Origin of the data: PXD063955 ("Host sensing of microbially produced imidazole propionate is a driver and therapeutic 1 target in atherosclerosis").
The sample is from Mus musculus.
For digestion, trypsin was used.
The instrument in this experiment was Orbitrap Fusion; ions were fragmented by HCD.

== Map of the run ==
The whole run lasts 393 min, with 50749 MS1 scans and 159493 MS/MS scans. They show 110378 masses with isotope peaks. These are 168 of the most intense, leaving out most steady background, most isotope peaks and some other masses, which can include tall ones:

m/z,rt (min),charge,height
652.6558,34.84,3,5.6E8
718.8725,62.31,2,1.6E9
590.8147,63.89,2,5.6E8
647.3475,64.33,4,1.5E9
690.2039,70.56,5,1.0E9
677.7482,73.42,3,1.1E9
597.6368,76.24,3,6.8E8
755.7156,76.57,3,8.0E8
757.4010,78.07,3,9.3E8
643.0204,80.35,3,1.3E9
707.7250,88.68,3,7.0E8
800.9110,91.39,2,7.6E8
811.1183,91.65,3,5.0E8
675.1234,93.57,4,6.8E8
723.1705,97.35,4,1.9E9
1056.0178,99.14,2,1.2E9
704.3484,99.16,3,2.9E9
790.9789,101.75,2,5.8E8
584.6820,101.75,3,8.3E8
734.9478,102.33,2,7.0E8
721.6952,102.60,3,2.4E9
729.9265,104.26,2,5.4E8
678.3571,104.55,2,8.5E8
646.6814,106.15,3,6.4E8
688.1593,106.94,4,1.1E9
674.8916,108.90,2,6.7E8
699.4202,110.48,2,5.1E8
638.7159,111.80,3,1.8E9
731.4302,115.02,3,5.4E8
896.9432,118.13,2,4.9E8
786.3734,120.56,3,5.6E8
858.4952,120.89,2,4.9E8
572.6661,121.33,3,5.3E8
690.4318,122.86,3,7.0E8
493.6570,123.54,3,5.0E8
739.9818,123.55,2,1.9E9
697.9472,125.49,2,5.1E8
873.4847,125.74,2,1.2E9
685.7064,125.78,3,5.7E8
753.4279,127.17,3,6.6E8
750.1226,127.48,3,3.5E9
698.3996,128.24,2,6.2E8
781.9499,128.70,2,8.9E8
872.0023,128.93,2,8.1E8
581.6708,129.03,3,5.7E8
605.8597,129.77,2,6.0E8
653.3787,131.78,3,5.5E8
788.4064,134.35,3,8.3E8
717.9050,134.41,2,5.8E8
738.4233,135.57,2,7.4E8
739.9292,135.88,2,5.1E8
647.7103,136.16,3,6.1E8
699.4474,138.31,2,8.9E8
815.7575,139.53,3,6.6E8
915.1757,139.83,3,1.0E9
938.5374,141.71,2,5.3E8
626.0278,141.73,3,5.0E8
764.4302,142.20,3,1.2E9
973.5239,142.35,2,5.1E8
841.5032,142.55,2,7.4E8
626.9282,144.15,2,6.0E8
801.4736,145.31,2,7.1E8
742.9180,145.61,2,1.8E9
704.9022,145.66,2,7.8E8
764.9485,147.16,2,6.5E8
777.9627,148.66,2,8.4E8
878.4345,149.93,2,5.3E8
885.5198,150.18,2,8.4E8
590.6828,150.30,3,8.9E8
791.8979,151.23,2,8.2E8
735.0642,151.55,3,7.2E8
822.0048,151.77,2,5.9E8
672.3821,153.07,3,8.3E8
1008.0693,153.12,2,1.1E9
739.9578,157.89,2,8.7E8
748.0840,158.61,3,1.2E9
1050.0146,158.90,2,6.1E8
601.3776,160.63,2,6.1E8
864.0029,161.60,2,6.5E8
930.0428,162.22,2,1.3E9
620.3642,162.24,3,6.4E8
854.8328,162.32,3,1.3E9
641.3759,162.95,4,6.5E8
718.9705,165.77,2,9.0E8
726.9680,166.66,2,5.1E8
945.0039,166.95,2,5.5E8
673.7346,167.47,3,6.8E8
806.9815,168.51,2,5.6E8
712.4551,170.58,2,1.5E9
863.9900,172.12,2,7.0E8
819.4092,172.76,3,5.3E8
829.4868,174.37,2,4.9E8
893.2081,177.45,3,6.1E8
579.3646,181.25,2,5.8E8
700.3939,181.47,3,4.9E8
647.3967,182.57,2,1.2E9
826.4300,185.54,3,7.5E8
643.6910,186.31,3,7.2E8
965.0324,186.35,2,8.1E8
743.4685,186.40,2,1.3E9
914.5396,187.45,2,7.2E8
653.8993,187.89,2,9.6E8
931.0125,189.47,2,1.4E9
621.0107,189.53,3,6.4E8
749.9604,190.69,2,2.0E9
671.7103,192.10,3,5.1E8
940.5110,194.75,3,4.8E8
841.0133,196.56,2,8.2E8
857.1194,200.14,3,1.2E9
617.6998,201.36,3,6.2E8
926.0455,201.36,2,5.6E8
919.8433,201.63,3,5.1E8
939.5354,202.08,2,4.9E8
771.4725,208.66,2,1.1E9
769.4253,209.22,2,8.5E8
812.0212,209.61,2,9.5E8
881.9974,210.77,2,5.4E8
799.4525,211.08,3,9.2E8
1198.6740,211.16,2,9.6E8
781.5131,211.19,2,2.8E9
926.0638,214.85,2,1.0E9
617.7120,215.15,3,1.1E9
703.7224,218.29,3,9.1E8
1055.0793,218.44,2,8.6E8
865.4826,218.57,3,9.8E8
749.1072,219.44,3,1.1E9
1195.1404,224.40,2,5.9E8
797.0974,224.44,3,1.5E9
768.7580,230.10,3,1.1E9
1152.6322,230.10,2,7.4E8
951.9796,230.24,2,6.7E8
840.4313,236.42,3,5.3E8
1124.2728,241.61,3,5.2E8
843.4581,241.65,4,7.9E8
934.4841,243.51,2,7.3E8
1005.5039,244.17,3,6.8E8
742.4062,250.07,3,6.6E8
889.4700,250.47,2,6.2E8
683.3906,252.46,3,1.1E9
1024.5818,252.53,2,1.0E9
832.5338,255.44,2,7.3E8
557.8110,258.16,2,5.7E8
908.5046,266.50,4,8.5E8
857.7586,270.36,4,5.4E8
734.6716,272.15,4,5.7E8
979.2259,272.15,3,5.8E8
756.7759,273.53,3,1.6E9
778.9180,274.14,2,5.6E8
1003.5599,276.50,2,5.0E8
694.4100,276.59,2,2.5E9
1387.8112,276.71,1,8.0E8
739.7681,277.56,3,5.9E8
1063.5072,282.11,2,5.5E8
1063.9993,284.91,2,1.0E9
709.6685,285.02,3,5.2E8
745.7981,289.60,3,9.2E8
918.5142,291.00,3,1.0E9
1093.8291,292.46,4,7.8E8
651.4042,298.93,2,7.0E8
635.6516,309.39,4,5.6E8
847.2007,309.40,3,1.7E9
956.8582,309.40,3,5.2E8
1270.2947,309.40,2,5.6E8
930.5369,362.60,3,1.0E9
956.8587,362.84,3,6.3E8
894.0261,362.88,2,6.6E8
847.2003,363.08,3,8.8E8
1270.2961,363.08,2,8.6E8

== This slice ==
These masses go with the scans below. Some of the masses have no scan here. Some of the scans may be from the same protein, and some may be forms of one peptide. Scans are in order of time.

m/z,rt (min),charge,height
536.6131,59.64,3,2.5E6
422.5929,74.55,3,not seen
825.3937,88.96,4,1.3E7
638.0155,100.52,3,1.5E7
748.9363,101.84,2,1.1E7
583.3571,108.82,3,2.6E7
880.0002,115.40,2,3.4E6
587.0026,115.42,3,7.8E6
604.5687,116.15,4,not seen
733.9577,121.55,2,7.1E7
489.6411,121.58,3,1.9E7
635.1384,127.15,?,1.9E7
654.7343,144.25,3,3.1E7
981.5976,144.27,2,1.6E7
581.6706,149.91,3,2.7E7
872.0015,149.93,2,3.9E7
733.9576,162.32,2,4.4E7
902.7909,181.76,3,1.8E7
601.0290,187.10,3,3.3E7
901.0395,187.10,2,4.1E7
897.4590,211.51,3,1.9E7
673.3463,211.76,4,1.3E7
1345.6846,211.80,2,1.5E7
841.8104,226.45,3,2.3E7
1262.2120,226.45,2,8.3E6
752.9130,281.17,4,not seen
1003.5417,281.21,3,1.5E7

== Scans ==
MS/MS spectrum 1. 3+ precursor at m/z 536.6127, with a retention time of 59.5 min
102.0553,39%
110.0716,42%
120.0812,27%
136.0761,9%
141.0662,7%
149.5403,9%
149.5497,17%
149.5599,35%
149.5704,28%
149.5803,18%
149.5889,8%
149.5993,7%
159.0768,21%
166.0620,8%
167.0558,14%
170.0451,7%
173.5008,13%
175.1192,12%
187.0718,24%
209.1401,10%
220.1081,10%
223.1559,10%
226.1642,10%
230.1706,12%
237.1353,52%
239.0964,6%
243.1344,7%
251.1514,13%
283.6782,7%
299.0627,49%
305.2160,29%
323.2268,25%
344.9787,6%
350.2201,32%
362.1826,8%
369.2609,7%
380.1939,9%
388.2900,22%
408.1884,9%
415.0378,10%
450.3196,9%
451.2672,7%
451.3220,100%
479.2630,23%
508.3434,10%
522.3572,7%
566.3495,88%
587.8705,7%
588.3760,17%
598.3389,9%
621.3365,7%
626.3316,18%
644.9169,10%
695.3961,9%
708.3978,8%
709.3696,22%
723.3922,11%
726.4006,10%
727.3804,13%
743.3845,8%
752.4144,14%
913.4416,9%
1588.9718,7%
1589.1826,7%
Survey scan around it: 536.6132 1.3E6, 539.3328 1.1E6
Assignment: VHIEFTEGEDK(+304.21) (confidence 0.99)
Source protein: Vigilin (Hdlbp, Q8VDJ3)
Peak annotations: 102.0553 = imm(E), 110.0716 = imm(H), 120.0812 = imm(F), 159.0768 = internal EG-CO, 187.0718 = internal EG, 209.1401 = a2, 223.1559 = internal HI-CO, 226.1642 = y1++, 237.1353 = b2, 243.1344 = internal IE, 251.1514 = internal HI, 283.6782 = y2++, 305.2160 = intact tag, 350.2201 = b3, 362.1826 = internal HIE-H2O, 380.1939 = internal HIE, 451.2672 = a4, 451.3220 = y1, 479.2630 = b4, 566.3495 = y2, 598.3389 = a5, 626.3316 = b5, 695.3961 = y3, 709.3696 = b6-H2O, 727.3804 = b6, 752.4144 = y4, 913.4416 = b8

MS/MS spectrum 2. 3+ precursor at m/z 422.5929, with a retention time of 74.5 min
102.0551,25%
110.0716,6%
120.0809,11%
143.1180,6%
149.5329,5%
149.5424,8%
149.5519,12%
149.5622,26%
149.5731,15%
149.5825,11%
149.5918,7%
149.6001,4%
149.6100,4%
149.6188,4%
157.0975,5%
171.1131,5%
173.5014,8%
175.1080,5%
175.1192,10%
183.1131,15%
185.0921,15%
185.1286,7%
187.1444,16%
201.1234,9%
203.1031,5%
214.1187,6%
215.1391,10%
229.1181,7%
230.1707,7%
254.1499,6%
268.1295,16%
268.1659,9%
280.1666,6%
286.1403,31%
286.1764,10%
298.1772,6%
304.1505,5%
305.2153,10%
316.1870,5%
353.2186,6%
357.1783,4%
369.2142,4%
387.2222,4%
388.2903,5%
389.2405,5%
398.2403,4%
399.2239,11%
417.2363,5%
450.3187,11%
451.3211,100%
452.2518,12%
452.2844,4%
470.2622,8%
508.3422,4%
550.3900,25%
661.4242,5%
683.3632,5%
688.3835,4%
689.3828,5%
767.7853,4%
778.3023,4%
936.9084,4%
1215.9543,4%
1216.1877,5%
Assignment: TTTIAVEVK(+304.21) (confidence 0.99)
Source protein: Vigilin (Hdlbp, Q8VDJ3)
Peak annotations: 102.0551 = imm(E), 175.1080 = a2, 185.0921 = b2-H2O, 203.1031 = b2, 268.1659 = internal TIA-H2O, 286.1403 = b3-H2O, 286.1764 = internal TIA, 298.1772 = internal TTI-H2O, 304.1505 = b3, 305.2153 = intact tag, 316.1870 = internal TTI, 387.2222 = internal TTIA, 389.2405 = a4, 399.2239 = b4-H2O, 417.2363 = b4, 451.3211 = y1, 470.2622 = b5-H2O, 550.3900 = y2, 661.4242 = y3-H2O

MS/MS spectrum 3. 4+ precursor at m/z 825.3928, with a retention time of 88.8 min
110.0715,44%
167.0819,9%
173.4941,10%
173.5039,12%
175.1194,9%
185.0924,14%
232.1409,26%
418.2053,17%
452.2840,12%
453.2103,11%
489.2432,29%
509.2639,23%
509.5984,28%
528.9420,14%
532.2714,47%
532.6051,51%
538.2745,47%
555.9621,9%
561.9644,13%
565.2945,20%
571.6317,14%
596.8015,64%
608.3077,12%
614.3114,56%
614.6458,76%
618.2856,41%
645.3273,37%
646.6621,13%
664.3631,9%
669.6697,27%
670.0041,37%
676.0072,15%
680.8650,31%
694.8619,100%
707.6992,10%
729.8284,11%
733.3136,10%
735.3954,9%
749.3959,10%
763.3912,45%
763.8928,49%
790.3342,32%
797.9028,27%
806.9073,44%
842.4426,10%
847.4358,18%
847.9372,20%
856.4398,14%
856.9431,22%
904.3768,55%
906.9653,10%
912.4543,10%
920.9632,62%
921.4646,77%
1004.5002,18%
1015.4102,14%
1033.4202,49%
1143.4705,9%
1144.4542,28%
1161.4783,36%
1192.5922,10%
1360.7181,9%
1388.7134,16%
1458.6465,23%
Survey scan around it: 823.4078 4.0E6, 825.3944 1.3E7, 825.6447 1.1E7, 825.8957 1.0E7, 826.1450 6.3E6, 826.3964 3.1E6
Assignment: (+304.21)-FPDREENPVHSVEPSIQENGDEAGEGR (confidence 0.99)
Source protein: Vigilin (Hdlbp, Q8VDJ3)
Peak annotations: 110.0715 = imm(H), 167.0819 = internal PS-H2O, 175.1194 = y1, 185.0924 = internal PS, 232.1409 = y2, 418.2053 = y4, 452.2840 = b1, 453.2103 = internal HSVE, 489.2432 = y5, 509.2639 = b10+++, 509.5984 = b10+++ 13C, 538.2745 = b11+++, 596.8015 = b7++, 614.3114 = b13+++, 614.6458 = b13+++ 13C, 618.2856 = y6, 645.3273 = b8++, 646.6621 = b14+++, 664.3631 = b3, 694.8619 = b9++, 729.8284 = y14++, 733.3136 = y7, 763.3912 = b10++, 763.8928 = b10++ 13C, 790.3342 = y8, 797.9028 = b11-H2O++, 806.9073 = b11++, 847.4358 = b12-H2O++, 847.9372 = b12-H2O++ 13C, 856.4398 = b12++, 856.9431 = b12++ 13C, 904.3768 = y9, 912.4543 = b13-NH3++, 920.9632 = b13++, 921.4646 = b13++ 13C, 1004.5002 = b15-NH3++, 1015.4102 = y10-H2O, 1033.4202 = y10, 1143.4705 = y11-H2O, 1144.4542 = y11-NH3, 1161.4783 = y11, 1192.5922 = b7, 1360.7181 = a9, 1388.7134 = b9, 1458.6465 = y14

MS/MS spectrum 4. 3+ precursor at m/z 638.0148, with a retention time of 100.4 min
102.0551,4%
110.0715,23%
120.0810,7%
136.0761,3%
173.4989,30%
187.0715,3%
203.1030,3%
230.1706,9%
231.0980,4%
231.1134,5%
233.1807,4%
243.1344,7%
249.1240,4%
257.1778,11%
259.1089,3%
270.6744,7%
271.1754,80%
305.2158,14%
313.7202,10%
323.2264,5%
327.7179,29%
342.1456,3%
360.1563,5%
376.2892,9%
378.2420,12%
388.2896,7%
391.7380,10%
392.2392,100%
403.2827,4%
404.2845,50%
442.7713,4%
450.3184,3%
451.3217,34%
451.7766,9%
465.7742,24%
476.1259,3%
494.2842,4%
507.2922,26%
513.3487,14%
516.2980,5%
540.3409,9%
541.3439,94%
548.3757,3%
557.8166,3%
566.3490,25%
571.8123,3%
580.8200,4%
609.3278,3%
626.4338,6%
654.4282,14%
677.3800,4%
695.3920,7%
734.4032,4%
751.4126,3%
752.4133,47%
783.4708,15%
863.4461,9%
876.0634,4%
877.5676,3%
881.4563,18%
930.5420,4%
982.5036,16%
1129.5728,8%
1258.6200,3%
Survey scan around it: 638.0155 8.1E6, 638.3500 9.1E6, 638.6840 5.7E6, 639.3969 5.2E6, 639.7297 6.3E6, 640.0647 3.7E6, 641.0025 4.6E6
Compared with scan 1, the neutral mass is about 304.21 Da heavier. Shared peaks include scan 1's y1, y2, y3 and y4. Shifted by that mass: that scan's b2 to 541.3439, b3 to 654.4282, b4 to 783.4708, b5 to 930.5420.
Assignment: (+304.21)-VHIEFTEGEDK(+304.21) (confidence 0.99)
Source protein: Vigilin (Hdlbp, Q8VDJ3)
Peak annotations: 102.0551 = imm(E), 110.0715 = imm(H), 120.0810 = imm(F), 187.0715 = internal EG, 203.1030 = internal TE-CO, 231.0980 = internal TE, 231.1134 = internal FT-H2O, 243.1344 = internal IE, 249.1240 = internal FT, 271.1754 = b2++, 305.2158 = intact tag, 327.7179 = b3++, 376.2892 = a1, 392.2392 = b4++, 404.2845 = b1, 451.3217 = y1, 465.7742 = b5++, 507.2922 = b6-H2O++, 513.3487 = a2, 516.2980 = b6++, 541.3439 = b2, 566.3490 = y2, 571.8123 = b7-H2O++, 580.8200 = b7++, 609.3278 = b8++, 626.4338 = a3, 654.4282 = b3, 677.3800 = y3-H2O, 695.3920 = y3, 734.4032 = y4-H2O, 752.4133 = y4, 783.4708 = b4, 863.4461 = y5-H2O, 881.4563 = y5, 930.5420 = b5, 982.5036 = y6, 1129.5728 = y7, 1258.6200 = y8

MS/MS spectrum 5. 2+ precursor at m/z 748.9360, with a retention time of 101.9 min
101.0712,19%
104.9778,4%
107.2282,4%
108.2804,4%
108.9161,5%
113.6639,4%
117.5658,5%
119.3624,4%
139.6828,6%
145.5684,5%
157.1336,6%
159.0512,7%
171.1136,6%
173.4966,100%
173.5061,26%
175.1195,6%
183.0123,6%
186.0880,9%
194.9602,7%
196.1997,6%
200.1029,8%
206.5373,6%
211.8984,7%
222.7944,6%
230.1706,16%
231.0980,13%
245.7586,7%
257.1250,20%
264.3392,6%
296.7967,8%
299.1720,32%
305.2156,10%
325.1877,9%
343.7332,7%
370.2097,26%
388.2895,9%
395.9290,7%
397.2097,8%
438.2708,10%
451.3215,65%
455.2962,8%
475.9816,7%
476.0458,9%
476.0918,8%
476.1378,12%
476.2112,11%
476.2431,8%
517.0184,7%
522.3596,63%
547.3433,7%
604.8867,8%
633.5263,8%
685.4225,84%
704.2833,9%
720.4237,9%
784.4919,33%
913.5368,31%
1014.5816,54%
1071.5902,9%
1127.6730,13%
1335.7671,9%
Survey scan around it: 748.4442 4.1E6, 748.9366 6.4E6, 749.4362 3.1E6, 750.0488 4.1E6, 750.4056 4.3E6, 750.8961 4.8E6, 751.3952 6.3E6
Assignment: LGQALTEVYAK(+304.21) (confidence 0.99)
Source protein: Vigilin (Hdlbp, Q8VDJ3)
Peak annotations: 101.0712 = imm(Q), 171.1136 = b2, 186.0880 = internal GQ, 200.1029 = internal QA, 231.0980 = internal TE, 257.1250 = internal GQA, 299.1720 = b3, 305.2156 = intact tag, 370.2097 = b4, 451.3215 = y1, 522.3596 = y2, 685.4225 = y3, 784.4919 = y4, 913.5368 = y5, 1014.5816 = y6, 1127.6730 = y7

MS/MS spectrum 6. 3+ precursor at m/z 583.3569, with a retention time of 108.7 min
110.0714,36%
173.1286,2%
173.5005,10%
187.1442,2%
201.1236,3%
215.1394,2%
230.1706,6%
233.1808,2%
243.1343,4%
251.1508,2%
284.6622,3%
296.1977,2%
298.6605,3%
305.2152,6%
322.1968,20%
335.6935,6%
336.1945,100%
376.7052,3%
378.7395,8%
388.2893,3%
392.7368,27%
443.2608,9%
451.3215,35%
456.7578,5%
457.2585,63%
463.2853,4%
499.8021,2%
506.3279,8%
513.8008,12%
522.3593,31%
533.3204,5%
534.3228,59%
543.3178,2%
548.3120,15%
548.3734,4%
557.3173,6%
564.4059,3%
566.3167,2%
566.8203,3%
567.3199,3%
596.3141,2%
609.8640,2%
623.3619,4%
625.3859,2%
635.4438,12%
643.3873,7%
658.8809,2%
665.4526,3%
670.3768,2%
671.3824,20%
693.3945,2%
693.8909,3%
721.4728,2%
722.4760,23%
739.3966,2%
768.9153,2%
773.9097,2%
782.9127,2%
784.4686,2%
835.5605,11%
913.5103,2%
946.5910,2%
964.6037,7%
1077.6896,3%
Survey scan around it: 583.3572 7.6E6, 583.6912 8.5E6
Assignment: (+304.21)-TGAHLELSLAK(+304.21) (confidence 0.99)
Source protein: Vigilin (Hdlbp, Q8VDJ3)
Peak annotations: 110.0714 = imm(H), 173.1286 = internal LS-CO, 201.1236 = internal LS, 215.1394 = internal LE-CO, 243.1343 = internal LE, 251.1508 = internal HL, 305.2152 = intact tag, 336.1945 = b4++, 392.7368 = b5++, 451.3215 = y1, 457.2585 = b6++, 463.2853 = b2, 506.3279 = a3, 513.8008 = b7++, 522.3593 = y2, 534.3228 = b3, 548.3120 = b8-H2O++, 557.3173 = b8++, 635.4438 = y3, 643.3873 = a4, 671.3824 = b4, 722.4760 = y4, 784.4686 = b5, 835.5605 = y5, 913.5103 = b6, 946.5910 = y6-H2O, 964.6037 = y6, 1077.6896 = y7

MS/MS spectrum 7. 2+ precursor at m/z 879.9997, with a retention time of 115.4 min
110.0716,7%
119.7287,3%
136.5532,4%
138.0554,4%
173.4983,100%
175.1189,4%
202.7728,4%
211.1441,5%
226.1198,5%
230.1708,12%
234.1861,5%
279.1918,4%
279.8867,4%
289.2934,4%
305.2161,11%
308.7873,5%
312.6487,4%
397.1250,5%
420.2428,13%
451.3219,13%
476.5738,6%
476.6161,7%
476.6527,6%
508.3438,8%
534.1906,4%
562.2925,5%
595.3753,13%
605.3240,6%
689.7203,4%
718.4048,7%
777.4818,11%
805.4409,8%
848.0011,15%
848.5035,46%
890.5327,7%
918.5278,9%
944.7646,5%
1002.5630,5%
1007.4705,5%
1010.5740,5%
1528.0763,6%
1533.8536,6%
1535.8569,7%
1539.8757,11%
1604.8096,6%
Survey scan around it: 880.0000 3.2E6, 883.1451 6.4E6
Assignment: (+304.21)-DQGLSIM(+15.99)VSGK(+304.21) (confidence 0.99)
Source protein: Vigilin (Hdlbp, Q8VDJ3)
Peak annotations: 305.2161 = intact tag, 420.2428 = b1, 451.3219 = y1, 508.3438 = y2, 595.3753 = y3, 605.3240 = b3, 718.4048 = b4, 777.4818 = y5-CH4SO, 805.4409 = b5, 848.0011 = prec-CH4SO++, 890.5327 = a6, 918.5278 = b6

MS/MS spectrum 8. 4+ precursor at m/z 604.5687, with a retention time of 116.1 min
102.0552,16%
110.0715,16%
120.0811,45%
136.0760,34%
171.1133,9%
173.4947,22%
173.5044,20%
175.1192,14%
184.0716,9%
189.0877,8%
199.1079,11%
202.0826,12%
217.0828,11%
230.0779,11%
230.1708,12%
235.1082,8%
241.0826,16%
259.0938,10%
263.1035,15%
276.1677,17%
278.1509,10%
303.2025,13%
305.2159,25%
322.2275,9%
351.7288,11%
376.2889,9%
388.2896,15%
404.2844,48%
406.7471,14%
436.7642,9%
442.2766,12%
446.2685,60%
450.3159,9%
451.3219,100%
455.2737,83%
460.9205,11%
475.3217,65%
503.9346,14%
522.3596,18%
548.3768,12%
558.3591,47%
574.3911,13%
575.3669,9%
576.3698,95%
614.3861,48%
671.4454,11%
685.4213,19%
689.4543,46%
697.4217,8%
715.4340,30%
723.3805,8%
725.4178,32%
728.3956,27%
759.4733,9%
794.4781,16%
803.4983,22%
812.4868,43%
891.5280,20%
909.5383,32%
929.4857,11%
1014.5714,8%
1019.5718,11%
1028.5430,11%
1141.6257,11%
Assignment: (+304.21)-VATLNSEEENDPPTYK(+304.21) (confidence 0.99)
Source protein: Vigilin (Hdlbp, Q8VDJ3)
Peak annotations: 102.0552 = imm(E), 136.0760 = imm(Y), 171.1133 = internal PT-CO, 184.0716 = internal NS-H2O, 189.0877 = internal SE-CO, 199.1079 = internal PT, 202.0826 = internal NS, 217.0828 = internal SE, 230.0779 = internal ND, 241.0826 = internal EE-H2O, 259.0938 = internal EE, 305.2159 = intact tag, 376.2889 = a1, 404.2844 = b1, 406.7471 = y4++, 446.2685 = y5-H2O++, 451.3219 = y1, 455.2737 = y5++, 475.3217 = b2, 548.3768 = a3, 558.3591 = b3-H2O, 576.3698 = b3, 614.3861 = y2, 671.4454 = b4-H2O, 689.4543 = b4, 697.4217 = y3-H2O, 715.4340 = y3, 794.4781 = y4-H2O, 803.4983 = b5, 812.4868 = y4, 891.5280 = y5-H2O, 909.5383 = y5, 1019.5718 = b7

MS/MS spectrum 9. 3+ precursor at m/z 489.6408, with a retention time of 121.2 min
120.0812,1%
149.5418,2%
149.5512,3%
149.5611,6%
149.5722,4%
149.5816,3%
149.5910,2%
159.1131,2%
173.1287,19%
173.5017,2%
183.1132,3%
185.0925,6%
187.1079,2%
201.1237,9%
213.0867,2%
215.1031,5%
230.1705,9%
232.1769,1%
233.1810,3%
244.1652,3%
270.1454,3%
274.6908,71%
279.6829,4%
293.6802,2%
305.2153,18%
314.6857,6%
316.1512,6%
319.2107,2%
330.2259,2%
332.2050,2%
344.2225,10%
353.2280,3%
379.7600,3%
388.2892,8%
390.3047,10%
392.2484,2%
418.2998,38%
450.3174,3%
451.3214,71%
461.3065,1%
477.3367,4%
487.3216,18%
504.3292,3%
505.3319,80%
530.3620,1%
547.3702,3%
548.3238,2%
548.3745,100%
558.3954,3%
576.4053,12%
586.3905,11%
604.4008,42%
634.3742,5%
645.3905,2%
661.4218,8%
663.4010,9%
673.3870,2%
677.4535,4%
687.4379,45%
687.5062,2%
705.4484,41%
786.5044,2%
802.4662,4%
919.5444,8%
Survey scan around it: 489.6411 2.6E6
Assignment: (+304.21)-LSVTVDPK(+304.21) (confidence 0.99)
Source protein: Vigilin (Hdlbp, Q8VDJ3)
Peak annotations: 159.1131 = internal SV-CO, 173.1287 = internal VT-CO, 183.1132 = internal VT-H2O, 185.0925 = internal DP-CO, 187.1079 = internal SV, 201.1237 = internal VT, 213.0867 = internal DP, 215.1031 = internal VD, 274.6908 = y2++, 305.2153 = intact tag, 316.1512 = internal TVD, 332.2050 = y3++, 390.3047 = a1, 418.2998 = b1, 451.3214 = y1, 477.3367 = a2, 487.3216 = b2-H2O, 505.3319 = b2, 530.3620 = y2-H2O, 548.3745 = y2, 576.4053 = a3, 586.3905 = b3-H2O, 604.4008 = b3, 645.3905 = y3-H2O, 663.4010 = y3, 677.4535 = a4, 687.4379 = b4-H2O, 705.4484 = b4, 786.5044 = b5-H2O, 919.5444 = b6

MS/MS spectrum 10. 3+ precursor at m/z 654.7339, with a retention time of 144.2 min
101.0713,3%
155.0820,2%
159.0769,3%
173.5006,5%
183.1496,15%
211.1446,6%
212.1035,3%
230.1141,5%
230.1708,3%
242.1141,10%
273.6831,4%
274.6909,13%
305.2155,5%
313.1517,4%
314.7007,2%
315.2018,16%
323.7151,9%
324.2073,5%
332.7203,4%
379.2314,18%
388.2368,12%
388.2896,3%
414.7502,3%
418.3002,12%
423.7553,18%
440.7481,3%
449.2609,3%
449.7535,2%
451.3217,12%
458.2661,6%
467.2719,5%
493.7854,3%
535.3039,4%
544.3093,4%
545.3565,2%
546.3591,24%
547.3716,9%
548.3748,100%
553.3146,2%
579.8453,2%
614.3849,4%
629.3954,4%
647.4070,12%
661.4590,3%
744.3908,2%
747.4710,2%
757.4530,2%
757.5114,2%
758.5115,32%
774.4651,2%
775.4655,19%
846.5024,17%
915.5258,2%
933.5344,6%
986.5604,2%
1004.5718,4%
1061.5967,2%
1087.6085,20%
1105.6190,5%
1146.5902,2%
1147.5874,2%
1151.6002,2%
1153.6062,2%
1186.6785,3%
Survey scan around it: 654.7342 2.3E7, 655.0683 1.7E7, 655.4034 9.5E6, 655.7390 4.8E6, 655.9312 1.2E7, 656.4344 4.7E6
Assignment: (+304.21)-LQTQASATVPIPK(+304.21) (confidence 0.99)
Source protein: Vigilin (Hdlbp, Q8VDJ3)
Peak annotations: 101.0713 = imm(Q), 159.0769 = internal AS, 183.1496 = internal PI-CO, 211.1446 = internal PI, 212.1035 = internal QT-H2O, 230.1141 = internal QT, 274.6909 = y2++, 305.2155 = intact tag, 418.3002 = b1, 451.3217 = y1, 546.3591 = b2, 548.3748 = y2, 629.3954 = b3-H2O, 647.4070 = b3, 661.4590 = y3, 747.4710 = a4, 757.4530 = b4-H2O, 758.5115 = y4, 775.4655 = b4, 846.5024 = b5, 915.5258 = b6-H2O, 933.5344 = b6, 986.5604 = b7-H2O, 1004.5718 = b7, 1087.6085 = b8-H2O, 1105.6190 = b8, 1186.6785 = b9-H2O

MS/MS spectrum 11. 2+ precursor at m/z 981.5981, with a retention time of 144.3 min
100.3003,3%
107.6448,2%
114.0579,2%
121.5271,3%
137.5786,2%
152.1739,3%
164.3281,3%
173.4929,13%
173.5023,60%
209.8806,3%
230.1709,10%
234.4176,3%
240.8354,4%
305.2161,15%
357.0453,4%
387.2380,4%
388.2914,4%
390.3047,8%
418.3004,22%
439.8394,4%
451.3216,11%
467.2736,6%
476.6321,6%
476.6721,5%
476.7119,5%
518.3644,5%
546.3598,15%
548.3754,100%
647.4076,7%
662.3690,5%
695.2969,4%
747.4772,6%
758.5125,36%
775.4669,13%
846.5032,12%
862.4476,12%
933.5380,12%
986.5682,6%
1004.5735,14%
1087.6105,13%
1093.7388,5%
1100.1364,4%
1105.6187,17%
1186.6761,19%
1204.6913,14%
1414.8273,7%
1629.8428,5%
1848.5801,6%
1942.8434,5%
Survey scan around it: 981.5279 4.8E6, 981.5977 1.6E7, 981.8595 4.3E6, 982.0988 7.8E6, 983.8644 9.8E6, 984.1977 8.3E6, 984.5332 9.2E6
The same neutral mass as scan 10, in a different charge state and at about the same time. The peaks in common include scan 10's b4, b5, b6, b7, b8, y1, y2 and y4.
Assignment: (+304.21)-LQTQASATVPIPK(+304.21) (confidence 0.99)
Source protein: Vigilin (Hdlbp, Q8VDJ3)
Peak annotations: 305.2161 = intact tag, 390.3047 = a1, 418.3004 = b1, 451.3216 = y1, 518.3644 = a2, 546.3598 = b2, 548.3754 = y2, 647.4076 = b3, 747.4772 = a4, 758.5125 = y4, 775.4669 = b4, 846.5032 = b5, 933.5380 = b6, 986.5682 = b7-H2O, 1004.5735 = b7, 1087.6105 = b8-H2O, 1105.6187 = b8, 1186.6761 = b9-H2O, 1204.6913 = b9, 1414.8273 = b11

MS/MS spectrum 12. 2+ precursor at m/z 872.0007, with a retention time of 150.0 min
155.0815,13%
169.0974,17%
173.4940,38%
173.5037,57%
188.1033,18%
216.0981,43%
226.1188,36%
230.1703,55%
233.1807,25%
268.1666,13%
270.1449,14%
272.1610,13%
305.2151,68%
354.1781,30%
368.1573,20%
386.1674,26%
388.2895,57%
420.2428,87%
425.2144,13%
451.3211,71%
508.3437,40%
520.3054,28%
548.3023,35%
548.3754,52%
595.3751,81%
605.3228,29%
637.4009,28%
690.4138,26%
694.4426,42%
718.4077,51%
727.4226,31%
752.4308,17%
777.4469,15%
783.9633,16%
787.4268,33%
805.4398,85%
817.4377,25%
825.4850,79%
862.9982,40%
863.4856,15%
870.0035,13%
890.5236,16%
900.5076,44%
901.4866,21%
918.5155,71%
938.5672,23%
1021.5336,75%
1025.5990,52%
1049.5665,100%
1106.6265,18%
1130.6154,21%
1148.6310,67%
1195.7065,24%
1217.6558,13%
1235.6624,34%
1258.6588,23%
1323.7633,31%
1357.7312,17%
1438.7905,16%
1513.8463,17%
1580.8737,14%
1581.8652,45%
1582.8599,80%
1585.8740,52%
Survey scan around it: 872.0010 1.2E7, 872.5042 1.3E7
Relative to scan 7, the neutral mass is about 16.00 Da lighter. Recurring here: scan 7's b1, b3, b4, b5, b6, y1, y2 and y3.
Assignment: (+304.21)-DQGLSIMVSGK(+304.21) (confidence 0.99)
Source protein: Vigilin (Hdlbp, Q8VDJ3)
Peak annotations: 305.2151 = intact tag, 420.2428 = b1, 451.3211 = y1, 508.3437 = y2, 520.3054 = a2, 548.3023 = b2, 595.3751 = y3, 605.3228 = b3, 690.4138 = a4, 694.4426 = y4, 718.4077 = b4, 777.4469 = a5, 787.4268 = b5-H2O, 805.4398 = b5, 825.4850 = y5, 862.9982 = prec-H2O++, 863.4856 = prec-NH3++, 890.5236 = a6, 900.5076 = b6-H2O, 918.5155 = b6, 938.5672 = y6, 1025.5990 = y7, 1049.5665 = b7, 1130.6154 = b8-H2O, 1148.6310 = b8, 1195.7065 = y9, 1217.6558 = b9-H2O, 1235.6624 = b9, 1323.7633 = y10

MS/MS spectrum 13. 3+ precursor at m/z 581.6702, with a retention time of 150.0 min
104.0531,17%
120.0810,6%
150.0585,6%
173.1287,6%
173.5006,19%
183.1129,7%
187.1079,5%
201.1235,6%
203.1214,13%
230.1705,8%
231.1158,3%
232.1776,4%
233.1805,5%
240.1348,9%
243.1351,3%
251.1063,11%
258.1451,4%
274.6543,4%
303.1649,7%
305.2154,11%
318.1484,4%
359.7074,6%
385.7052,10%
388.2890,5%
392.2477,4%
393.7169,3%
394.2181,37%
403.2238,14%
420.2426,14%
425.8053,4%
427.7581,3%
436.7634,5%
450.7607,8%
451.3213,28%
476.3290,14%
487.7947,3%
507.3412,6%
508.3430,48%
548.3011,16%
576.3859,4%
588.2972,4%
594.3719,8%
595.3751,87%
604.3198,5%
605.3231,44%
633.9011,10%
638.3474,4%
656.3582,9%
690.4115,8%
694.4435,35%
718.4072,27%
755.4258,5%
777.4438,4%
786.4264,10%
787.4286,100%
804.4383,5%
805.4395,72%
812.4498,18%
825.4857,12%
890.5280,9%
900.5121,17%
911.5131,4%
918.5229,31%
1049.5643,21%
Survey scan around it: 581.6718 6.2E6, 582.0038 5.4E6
Same neutral mass as scan 12, in a different charge state and at about the same time. The peaks in common include scan 12's b5, b6, b7, y1, y2, y3, y4 and y5.
Assignment: (+304.21)-DQGLSIMVSGK(+304.21) (confidence 0.99)
Source protein: Vigilin (Hdlbp, Q8VDJ3)
Peak annotations: 104.0531 = imm(M), 173.1287 = internal LS-CO, 183.1129 = internal LS-H2O, 187.1079 = internal VS, 201.1235 = internal LS, 203.1214 = internal MV-CO, 231.1158 = internal MV, 240.1348 = internal GLS-H2O, 258.1451 = internal GLS, 305.2154 = intact tag, 318.1484 = internal MVS, 392.2477 = a1, 420.2426 = b1, 451.3213 = y1, 508.3430 = y2, 548.3011 = b2, 588.2972 = b3-NH3, 595.3751 = y3, 605.3231 = b3, 690.4115 = a4, 694.4435 = y4, 718.4072 = b4, 777.4438 = a5, 787.4286 = b5-H2O, 805.4395 = b5, 825.4857 = y5, 890.5280 = a6, 900.5121 = b6-H2O, 918.5229 = b6, 1049.5643 = b7

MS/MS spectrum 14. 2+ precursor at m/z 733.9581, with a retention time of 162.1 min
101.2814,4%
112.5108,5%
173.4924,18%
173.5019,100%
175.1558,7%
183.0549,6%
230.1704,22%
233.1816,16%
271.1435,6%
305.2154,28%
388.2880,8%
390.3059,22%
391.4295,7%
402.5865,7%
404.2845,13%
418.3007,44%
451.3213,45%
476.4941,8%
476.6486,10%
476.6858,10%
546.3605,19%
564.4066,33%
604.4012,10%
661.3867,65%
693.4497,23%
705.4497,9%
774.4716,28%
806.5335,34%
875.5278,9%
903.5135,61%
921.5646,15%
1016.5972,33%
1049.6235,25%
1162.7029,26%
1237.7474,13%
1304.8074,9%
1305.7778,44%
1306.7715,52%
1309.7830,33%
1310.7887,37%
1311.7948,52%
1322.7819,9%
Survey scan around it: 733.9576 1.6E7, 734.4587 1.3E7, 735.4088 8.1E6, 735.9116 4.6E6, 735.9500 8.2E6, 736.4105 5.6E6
Assignment: (+304.21)-LQDLELK(+304.21) (confidence 0.99)
Source protein: Vigilin (Hdlbp, Q8VDJ3) (or a close relative)
Peak annotations: 305.2154 = intact tag, 390.3059 = a1, 418.3007 = b1, 451.3213 = y1, 546.3605 = b2, 564.4066 = y2, 661.3867 = b3, 693.4497 = y3, 774.4716 = b4, 806.5335 = y4, 903.5135 = b5, 921.5646 = y5, 1016.5972 = b6, 1049.6235 = y6

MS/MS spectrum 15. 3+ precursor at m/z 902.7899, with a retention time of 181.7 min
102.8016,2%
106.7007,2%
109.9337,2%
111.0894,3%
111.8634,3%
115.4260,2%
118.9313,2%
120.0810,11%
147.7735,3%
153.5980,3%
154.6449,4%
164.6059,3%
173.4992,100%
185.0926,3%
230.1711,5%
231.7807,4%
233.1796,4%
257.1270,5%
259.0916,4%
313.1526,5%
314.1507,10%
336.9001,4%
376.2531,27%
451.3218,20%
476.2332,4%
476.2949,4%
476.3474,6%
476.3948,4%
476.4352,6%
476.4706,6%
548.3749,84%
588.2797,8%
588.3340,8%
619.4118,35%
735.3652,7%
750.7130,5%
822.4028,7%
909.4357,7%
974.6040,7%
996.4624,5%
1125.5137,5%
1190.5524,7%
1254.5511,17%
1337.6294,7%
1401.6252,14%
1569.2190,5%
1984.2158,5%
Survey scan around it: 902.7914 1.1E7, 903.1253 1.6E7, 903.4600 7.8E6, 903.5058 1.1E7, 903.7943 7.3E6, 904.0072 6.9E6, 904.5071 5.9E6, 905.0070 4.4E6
Assignment: (+304.21)-APDM(+15.99)SSSEEFPSFGAQVAPK(+304.21) (confidence 0.99)
Source protein: Vigilin (Hdlbp, Q8VDJ3)
Peak annotations: 120.0810 = imm(F), 185.0926 = internal PS, 257.1270 = internal GAQ, 259.0916 = internal EE, 376.2531 = b1, 451.3218 = y1, 548.3749 = y2, 588.2797 = internal PSFGAQ, 588.3340 = b3, 619.4118 = y3, 735.3652 = b4, 822.4028 = b5, 909.4357 = b6, 974.6040 = y7, 996.4624 = b7, 1125.5137 = b8, 1190.5524 = b9-CH4SO, 1254.5511 = b9, 1337.6294 = b10-CH4SO, 1401.6252 = b10

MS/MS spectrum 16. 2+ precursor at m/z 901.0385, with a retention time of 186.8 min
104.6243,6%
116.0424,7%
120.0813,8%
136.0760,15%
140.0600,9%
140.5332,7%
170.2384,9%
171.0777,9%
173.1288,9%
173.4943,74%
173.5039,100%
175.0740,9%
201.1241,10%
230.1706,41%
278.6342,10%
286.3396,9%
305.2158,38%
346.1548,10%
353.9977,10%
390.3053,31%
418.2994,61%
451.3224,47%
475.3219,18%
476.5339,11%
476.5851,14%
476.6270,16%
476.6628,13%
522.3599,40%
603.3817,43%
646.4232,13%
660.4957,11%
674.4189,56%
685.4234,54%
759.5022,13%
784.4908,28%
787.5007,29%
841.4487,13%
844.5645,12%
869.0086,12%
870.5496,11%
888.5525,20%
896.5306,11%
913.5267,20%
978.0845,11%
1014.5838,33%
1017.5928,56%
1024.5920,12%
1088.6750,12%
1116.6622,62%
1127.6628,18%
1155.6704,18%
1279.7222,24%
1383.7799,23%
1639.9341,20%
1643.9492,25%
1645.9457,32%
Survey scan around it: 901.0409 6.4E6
Compared with scan 5, this peptide measures about 304.20 Da heavier. The peaks in common include that scan's y1, y2, y3, y4, y5, y6 and y7. Shifted by that mass: scan 5's b2 to 475.3219, b3 to 603.3817, b4 to 674.4189.
Assignment: (+304.21)-LGQALTEVYAK(+304.21) (confidence 0.99)
Source protein: Vigilin (Hdlbp, Q8VDJ3)
Peak annotations: 136.0760 = imm(Y), 305.2158 = intact tag, 390.3053 = a1, 418.2994 = b1, 451.3224 = y1, 475.3219 = b2, 522.3599 = y2, 603.3817 = b3, 646.4232 = a4, 674.4189 = b4, 685.4234 = y3, 759.5022 = a5, 784.4908 = y4, 787.5007 = b5, 870.5496 = b6-H2O, 888.5525 = b6, 913.5267 = y5, 1014.5838 = y6, 1017.5928 = b7, 1116.6622 = b8, 1127.6628 = y7, 1279.7222 = b9, 1383.7799 = y10

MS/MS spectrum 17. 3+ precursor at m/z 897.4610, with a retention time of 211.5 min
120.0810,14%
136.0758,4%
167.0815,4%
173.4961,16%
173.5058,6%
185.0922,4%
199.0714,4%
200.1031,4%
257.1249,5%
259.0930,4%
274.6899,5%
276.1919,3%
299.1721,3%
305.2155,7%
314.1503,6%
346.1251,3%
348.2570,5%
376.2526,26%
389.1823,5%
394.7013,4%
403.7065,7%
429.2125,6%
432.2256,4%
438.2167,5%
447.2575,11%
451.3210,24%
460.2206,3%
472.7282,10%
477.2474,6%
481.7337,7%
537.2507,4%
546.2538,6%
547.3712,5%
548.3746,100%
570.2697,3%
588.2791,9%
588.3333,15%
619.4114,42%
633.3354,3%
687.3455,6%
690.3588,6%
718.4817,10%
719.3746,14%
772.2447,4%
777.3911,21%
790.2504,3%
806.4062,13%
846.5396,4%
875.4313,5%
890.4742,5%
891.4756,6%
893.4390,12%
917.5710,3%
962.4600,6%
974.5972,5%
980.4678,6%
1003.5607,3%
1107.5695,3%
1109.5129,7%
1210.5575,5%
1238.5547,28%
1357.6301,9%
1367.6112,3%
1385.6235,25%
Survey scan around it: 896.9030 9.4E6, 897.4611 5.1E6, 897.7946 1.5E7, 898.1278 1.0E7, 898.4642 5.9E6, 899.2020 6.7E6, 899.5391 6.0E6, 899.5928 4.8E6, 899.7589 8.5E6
Compared with scan 15, this peptide measures about 15.99 Da lighter. Shared peaks include scan 15's b1, b3, y1, y2, y3 and y7. Moved by the same mass: scan 15's b4 to 719.3746, b5 to 806.4062, b6 to 893.4390, b7 to 980.4678, b8 to 1109.5129.
Assignment: (+304.21)-APDMSSSEEFPSFGAQVAPK(+304.21) (confidence 0.99)
Source protein: Vigilin (Hdlbp, Q8VDJ3)
Peak annotations: 120.0810 = imm(F), 167.0815 = internal PS-H2O, 185.0922 = internal PS, 200.1031 = internal AQ, 257.1249 = internal GAQ, 259.0930 = internal EE, 274.6899 = y2++, 299.1721 = internal AQV, 305.2155 = intact tag, 346.1251 = internal SEE, 348.2570 = a1, 376.2526 = b1, 389.1823 = internal PSFG, 451.3210 = y1, 460.2206 = internal PSFGA, 548.3746 = y2, 588.2791 = internal PSFGAQ, 588.3333 = b3, 619.4114 = y3, 718.4817 = y4, 719.3746 = b4, 806.4062 = b5, 846.5396 = y5, 875.4313 = b6-H2O, 890.4742 = y14-H2O++, 893.4390 = b6, 917.5710 = y6, 962.4600 = b7-H2O, 974.5972 = y7, 980.4678 = b7, 1109.5129 = b8, 1210.5575 = a9, 1238.5547 = b9, 1357.6301 = a10, 1367.6112 = b10-H2O, 1385.6235 = b10

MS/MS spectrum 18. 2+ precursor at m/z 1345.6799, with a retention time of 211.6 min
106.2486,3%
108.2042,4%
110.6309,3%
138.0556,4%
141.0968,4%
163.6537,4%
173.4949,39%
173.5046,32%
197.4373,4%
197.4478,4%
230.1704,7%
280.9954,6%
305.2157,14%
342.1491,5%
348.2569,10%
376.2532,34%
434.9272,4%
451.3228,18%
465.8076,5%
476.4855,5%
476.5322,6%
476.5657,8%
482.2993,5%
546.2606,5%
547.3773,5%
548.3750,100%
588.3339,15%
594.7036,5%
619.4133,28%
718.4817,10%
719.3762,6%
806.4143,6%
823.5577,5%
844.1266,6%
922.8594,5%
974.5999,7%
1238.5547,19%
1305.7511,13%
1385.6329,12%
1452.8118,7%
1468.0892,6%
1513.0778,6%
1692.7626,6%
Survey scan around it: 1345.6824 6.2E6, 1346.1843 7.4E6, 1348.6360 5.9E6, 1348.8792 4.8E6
The same neutral mass as scan 17, at another charge and at about the same time. The peaks in common include that scan's b5, b9, b10, y1, y2, y3, y4 and y7.
Assignment: (+304.21)-APDMSSSEEFPSFGAQVAPK(+304.21) (confidence 0.99)
Source protein: Vigilin (Hdlbp, Q8VDJ3)
Peak annotations: 305.2157 = intact tag, 348.2569 = a1, 376.2532 = b1, 451.3228 = y1, 548.3750 = y2, 588.3339 = b3, 619.4133 = y3, 718.4817 = y4, 719.3762 = b4, 806.4143 = b5, 974.5999 = y7, 1238.5547 = b9, 1305.7511 = y10, 1385.6329 = b10, 1452.8118 = y11

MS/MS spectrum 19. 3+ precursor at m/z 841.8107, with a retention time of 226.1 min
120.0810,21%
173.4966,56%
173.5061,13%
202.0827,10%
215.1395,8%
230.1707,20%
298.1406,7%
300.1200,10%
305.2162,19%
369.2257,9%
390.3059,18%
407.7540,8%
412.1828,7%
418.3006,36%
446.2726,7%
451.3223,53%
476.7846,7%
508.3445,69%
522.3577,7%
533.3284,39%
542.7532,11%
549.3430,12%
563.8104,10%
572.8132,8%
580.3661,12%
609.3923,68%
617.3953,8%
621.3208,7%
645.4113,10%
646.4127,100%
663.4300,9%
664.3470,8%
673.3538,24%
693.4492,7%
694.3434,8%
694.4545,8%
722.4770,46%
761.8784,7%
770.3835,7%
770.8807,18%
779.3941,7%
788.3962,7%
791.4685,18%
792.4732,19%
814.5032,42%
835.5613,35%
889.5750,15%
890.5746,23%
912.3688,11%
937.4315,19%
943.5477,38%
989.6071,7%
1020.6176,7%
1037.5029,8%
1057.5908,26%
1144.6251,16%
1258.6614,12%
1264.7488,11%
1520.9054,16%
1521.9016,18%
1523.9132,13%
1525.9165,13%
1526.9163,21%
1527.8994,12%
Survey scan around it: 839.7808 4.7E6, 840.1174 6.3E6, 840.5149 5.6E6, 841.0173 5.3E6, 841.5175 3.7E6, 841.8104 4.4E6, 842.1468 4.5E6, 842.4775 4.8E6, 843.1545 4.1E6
Assignment: (+304.21)-IDLPAENSNSETIIITGK(+304.21) (confidence 0.99)
Source protein: Vigilin (Hdlbp, Q8VDJ3)
Peak annotations: 202.0827 = internal NS, 215.1395 = internal TI, 298.1406 = internal PAE, 305.2162 = intact tag, 390.3059 = a1, 412.1828 = internal PAEN, 418.3006 = b1, 451.3223 = y1, 508.3445 = y2, 533.3284 = b2, 609.3923 = y3, 646.4127 = b3, 722.4770 = y4, 814.5032 = b5, 835.5613 = y5, 943.5477 = b6, 1057.5908 = b7, 1144.6251 = b8, 1258.6614 = b9

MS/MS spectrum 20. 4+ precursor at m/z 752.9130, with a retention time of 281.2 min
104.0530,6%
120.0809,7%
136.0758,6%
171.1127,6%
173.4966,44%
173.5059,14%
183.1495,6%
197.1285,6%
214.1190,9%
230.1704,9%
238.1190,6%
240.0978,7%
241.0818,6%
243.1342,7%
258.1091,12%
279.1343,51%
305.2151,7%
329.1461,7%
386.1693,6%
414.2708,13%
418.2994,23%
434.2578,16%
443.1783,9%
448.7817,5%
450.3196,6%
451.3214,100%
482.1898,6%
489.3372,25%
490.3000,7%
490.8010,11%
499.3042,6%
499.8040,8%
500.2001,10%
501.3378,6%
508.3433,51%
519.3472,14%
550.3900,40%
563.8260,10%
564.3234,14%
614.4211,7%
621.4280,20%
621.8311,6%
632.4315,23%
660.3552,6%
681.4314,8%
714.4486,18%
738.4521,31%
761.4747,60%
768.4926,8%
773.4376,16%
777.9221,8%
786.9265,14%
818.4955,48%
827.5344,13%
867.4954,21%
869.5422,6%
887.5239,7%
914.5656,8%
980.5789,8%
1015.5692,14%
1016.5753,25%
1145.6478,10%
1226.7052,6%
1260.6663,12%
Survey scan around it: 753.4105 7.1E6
Assignment: (+304.21)-ITLEGPTEDVNVAQEQIEGMVK(+304.21) (confidence 0.90)
Source protein: Vigilin (Hdlbp, Q8VDJ3)
Peak annotations: 104.0530 = imm(M), 171.1127 = internal VA, 214.1190 = internal VN, 240.0978 = internal QE-H2O, 243.1342 = internal LE, 258.1091 = internal QE, 305.2151 = intact tag, 329.1461 = internal DVN, 386.1693 = internal QEQ, 418.2994 = b1, 443.1783 = internal PTED, 451.3214 = y1, 501.3378 = b2-H2O, 519.3472 = b2, 550.3900 = y2, 614.4211 = b3-H2O, 632.4315 = b3, 681.4314 = y3, 738.4521 = y4, 761.4747 = b4, 818.4955 = b5, 867.4954 = y5, 980.5789 = y6, 1145.6478 = b8, 1260.6663 = b9

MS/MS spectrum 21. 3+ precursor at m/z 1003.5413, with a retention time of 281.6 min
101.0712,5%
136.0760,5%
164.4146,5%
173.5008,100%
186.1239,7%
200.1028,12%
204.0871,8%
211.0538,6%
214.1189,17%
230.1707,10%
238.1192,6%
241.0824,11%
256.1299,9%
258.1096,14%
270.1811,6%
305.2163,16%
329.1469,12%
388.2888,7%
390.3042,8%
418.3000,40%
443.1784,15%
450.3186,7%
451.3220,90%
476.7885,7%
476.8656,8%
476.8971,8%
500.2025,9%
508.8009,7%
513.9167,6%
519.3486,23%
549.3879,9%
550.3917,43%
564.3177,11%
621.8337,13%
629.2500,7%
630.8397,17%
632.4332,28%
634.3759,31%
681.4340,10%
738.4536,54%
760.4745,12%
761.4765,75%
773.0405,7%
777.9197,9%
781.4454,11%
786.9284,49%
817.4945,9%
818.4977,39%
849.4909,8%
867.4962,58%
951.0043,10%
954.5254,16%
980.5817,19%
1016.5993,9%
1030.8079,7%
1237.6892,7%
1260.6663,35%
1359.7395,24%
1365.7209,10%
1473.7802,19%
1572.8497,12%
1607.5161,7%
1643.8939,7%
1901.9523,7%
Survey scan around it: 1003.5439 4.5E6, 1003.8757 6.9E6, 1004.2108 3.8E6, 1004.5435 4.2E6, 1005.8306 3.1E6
Same neutral mass as scan 20, at another charge and at about the same time. Shared peaks include scan 20's b5, b9, y1, y2, y3, y4, y5 and y6.
Assignment: (+304.21)-ITLEGPTEDVNVAQEQIEGMVK(+304.21) (confidence 0.99)
Source protein: Vigilin (Hdlbp, Q8VDJ3)
Peak annotations: 101.0712 = imm(Q), 186.1239 = internal VN-CO, 200.1028 = internal AQ, 214.1189 = internal VN, 238.1192 = internal GPT-H2O, 256.1299 = internal GPT, 258.1096 = internal QE, 305.2163 = intact tag, 329.1469 = internal DVN, 390.3042 = a1, 418.3000 = b1, 443.1784 = internal PTED, 451.3220 = y1, 519.3486 = b2, 550.3917 = y2, 632.4332 = b3, 681.4340 = y3, 738.4536 = y4, 761.4765 = b4, 818.4977 = b5, 849.4909 = y5-H2O, 867.4962 = y5, 980.5817 = y6, 1016.5993 = b7, 1237.6892 = y8, 1260.6663 = b9, 1359.7395 = b10, 1473.7802 = b11, 1572.8497 = b12, 1643.8939 = b13

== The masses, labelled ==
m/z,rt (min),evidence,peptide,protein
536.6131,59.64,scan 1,VHIEFTEGEDK(+304.21),Hdlbp
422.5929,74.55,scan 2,TTTIAVEVK(+304.21),Hdlbp
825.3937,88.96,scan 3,(+304.21)-FPDREENPVHSVEPSIQENGDEAGEGR,Hdlbp
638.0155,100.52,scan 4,(+304.21)-VHIEFTEGEDK(+304.21),Hdlbp
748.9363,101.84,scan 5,LGQALTEVYAK(+304.21),Hdlbp
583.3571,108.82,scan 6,(+304.21)-TGAHLELSLAK(+304.21),Hdlbp
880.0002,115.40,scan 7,(+304.21)-DQGLSIM(+15.99)VSGK(+304.21),Hdlbp
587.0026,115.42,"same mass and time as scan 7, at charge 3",(+304.21)-DQGLSIM(+15.99)VSGK(+304.21),Hdlbp
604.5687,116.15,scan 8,(+304.21)-VATLNSEEENDPPTYK(+304.21),Hdlbp
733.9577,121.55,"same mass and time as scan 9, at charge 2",(+304.21)-LSVTVDPK(+304.21),Hdlbp
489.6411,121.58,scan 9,(+304.21)-LSVTVDPK(+304.21),Hdlbp
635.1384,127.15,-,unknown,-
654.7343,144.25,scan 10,(+304.21)-LQTQASATVPIPK(+304.21),Hdlbp
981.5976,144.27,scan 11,(+304.21)-LQTQASATVPIPK(+304.21),Hdlbp
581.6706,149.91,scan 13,(+304.21)-DQGLSIMVSGK(+304.21),Hdlbp
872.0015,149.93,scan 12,(+304.21)-DQGLSIMVSGK(+304.21),Hdlbp
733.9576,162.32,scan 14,(+304.21)-LQDLELK(+304.21),Hdlbp (or a close relative)
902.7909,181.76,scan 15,(+304.21)-APDM(+15.99)SSSEEFPSFGAQVAPK(+304.21),Hdlbp
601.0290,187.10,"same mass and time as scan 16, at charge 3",(+304.21)-LGQALTEVYAK(+304.21),Hdlbp
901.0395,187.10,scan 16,(+304.21)-LGQALTEVYAK(+304.21),Hdlbp
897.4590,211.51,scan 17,(+304.21)-APDMSSSEEFPSFGAQVAPK(+304.21),Hdlbp
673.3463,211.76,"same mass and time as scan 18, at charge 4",(+304.21)-APDMSSSEEFPSFGAQVAPK(+304.21),Hdlbp
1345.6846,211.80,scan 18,(+304.21)-APDMSSSEEFPSFGAQVAPK(+304.21),Hdlbp
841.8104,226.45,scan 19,(+304.21)-IDLPAENSNSETIIITGK(+304.21),Hdlbp
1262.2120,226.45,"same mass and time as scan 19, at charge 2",(+304.21)-IDLPAENSNSETIIITGK(+304.21),Hdlbp
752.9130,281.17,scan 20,(+304.21)-ITLEGPTEDVNVAQEQIEGMVK(+304.21),Hdlbp
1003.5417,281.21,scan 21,(+304.21)-ITLEGPTEDVNVAQEQIEGMVK(+304.21),Hdlbp

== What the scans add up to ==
- Scans 1, 2, 3, 4, 5, 6, 7, 8, 9, 10, 11, 12, 13, 14, 15, 16, 17, 18, 19, 20 and 21: 13 peptides of Vigilin (Hdlbp, Q8VDJ3). These scans cover residues 26-41, 111-132, 147-159, 173-179, 295-303, 350-360, 397-429, 615-632, 909-935, 1055-1062 and 1241-1260 of its 1268 residues. 1 of the peptides could also come from a close relative.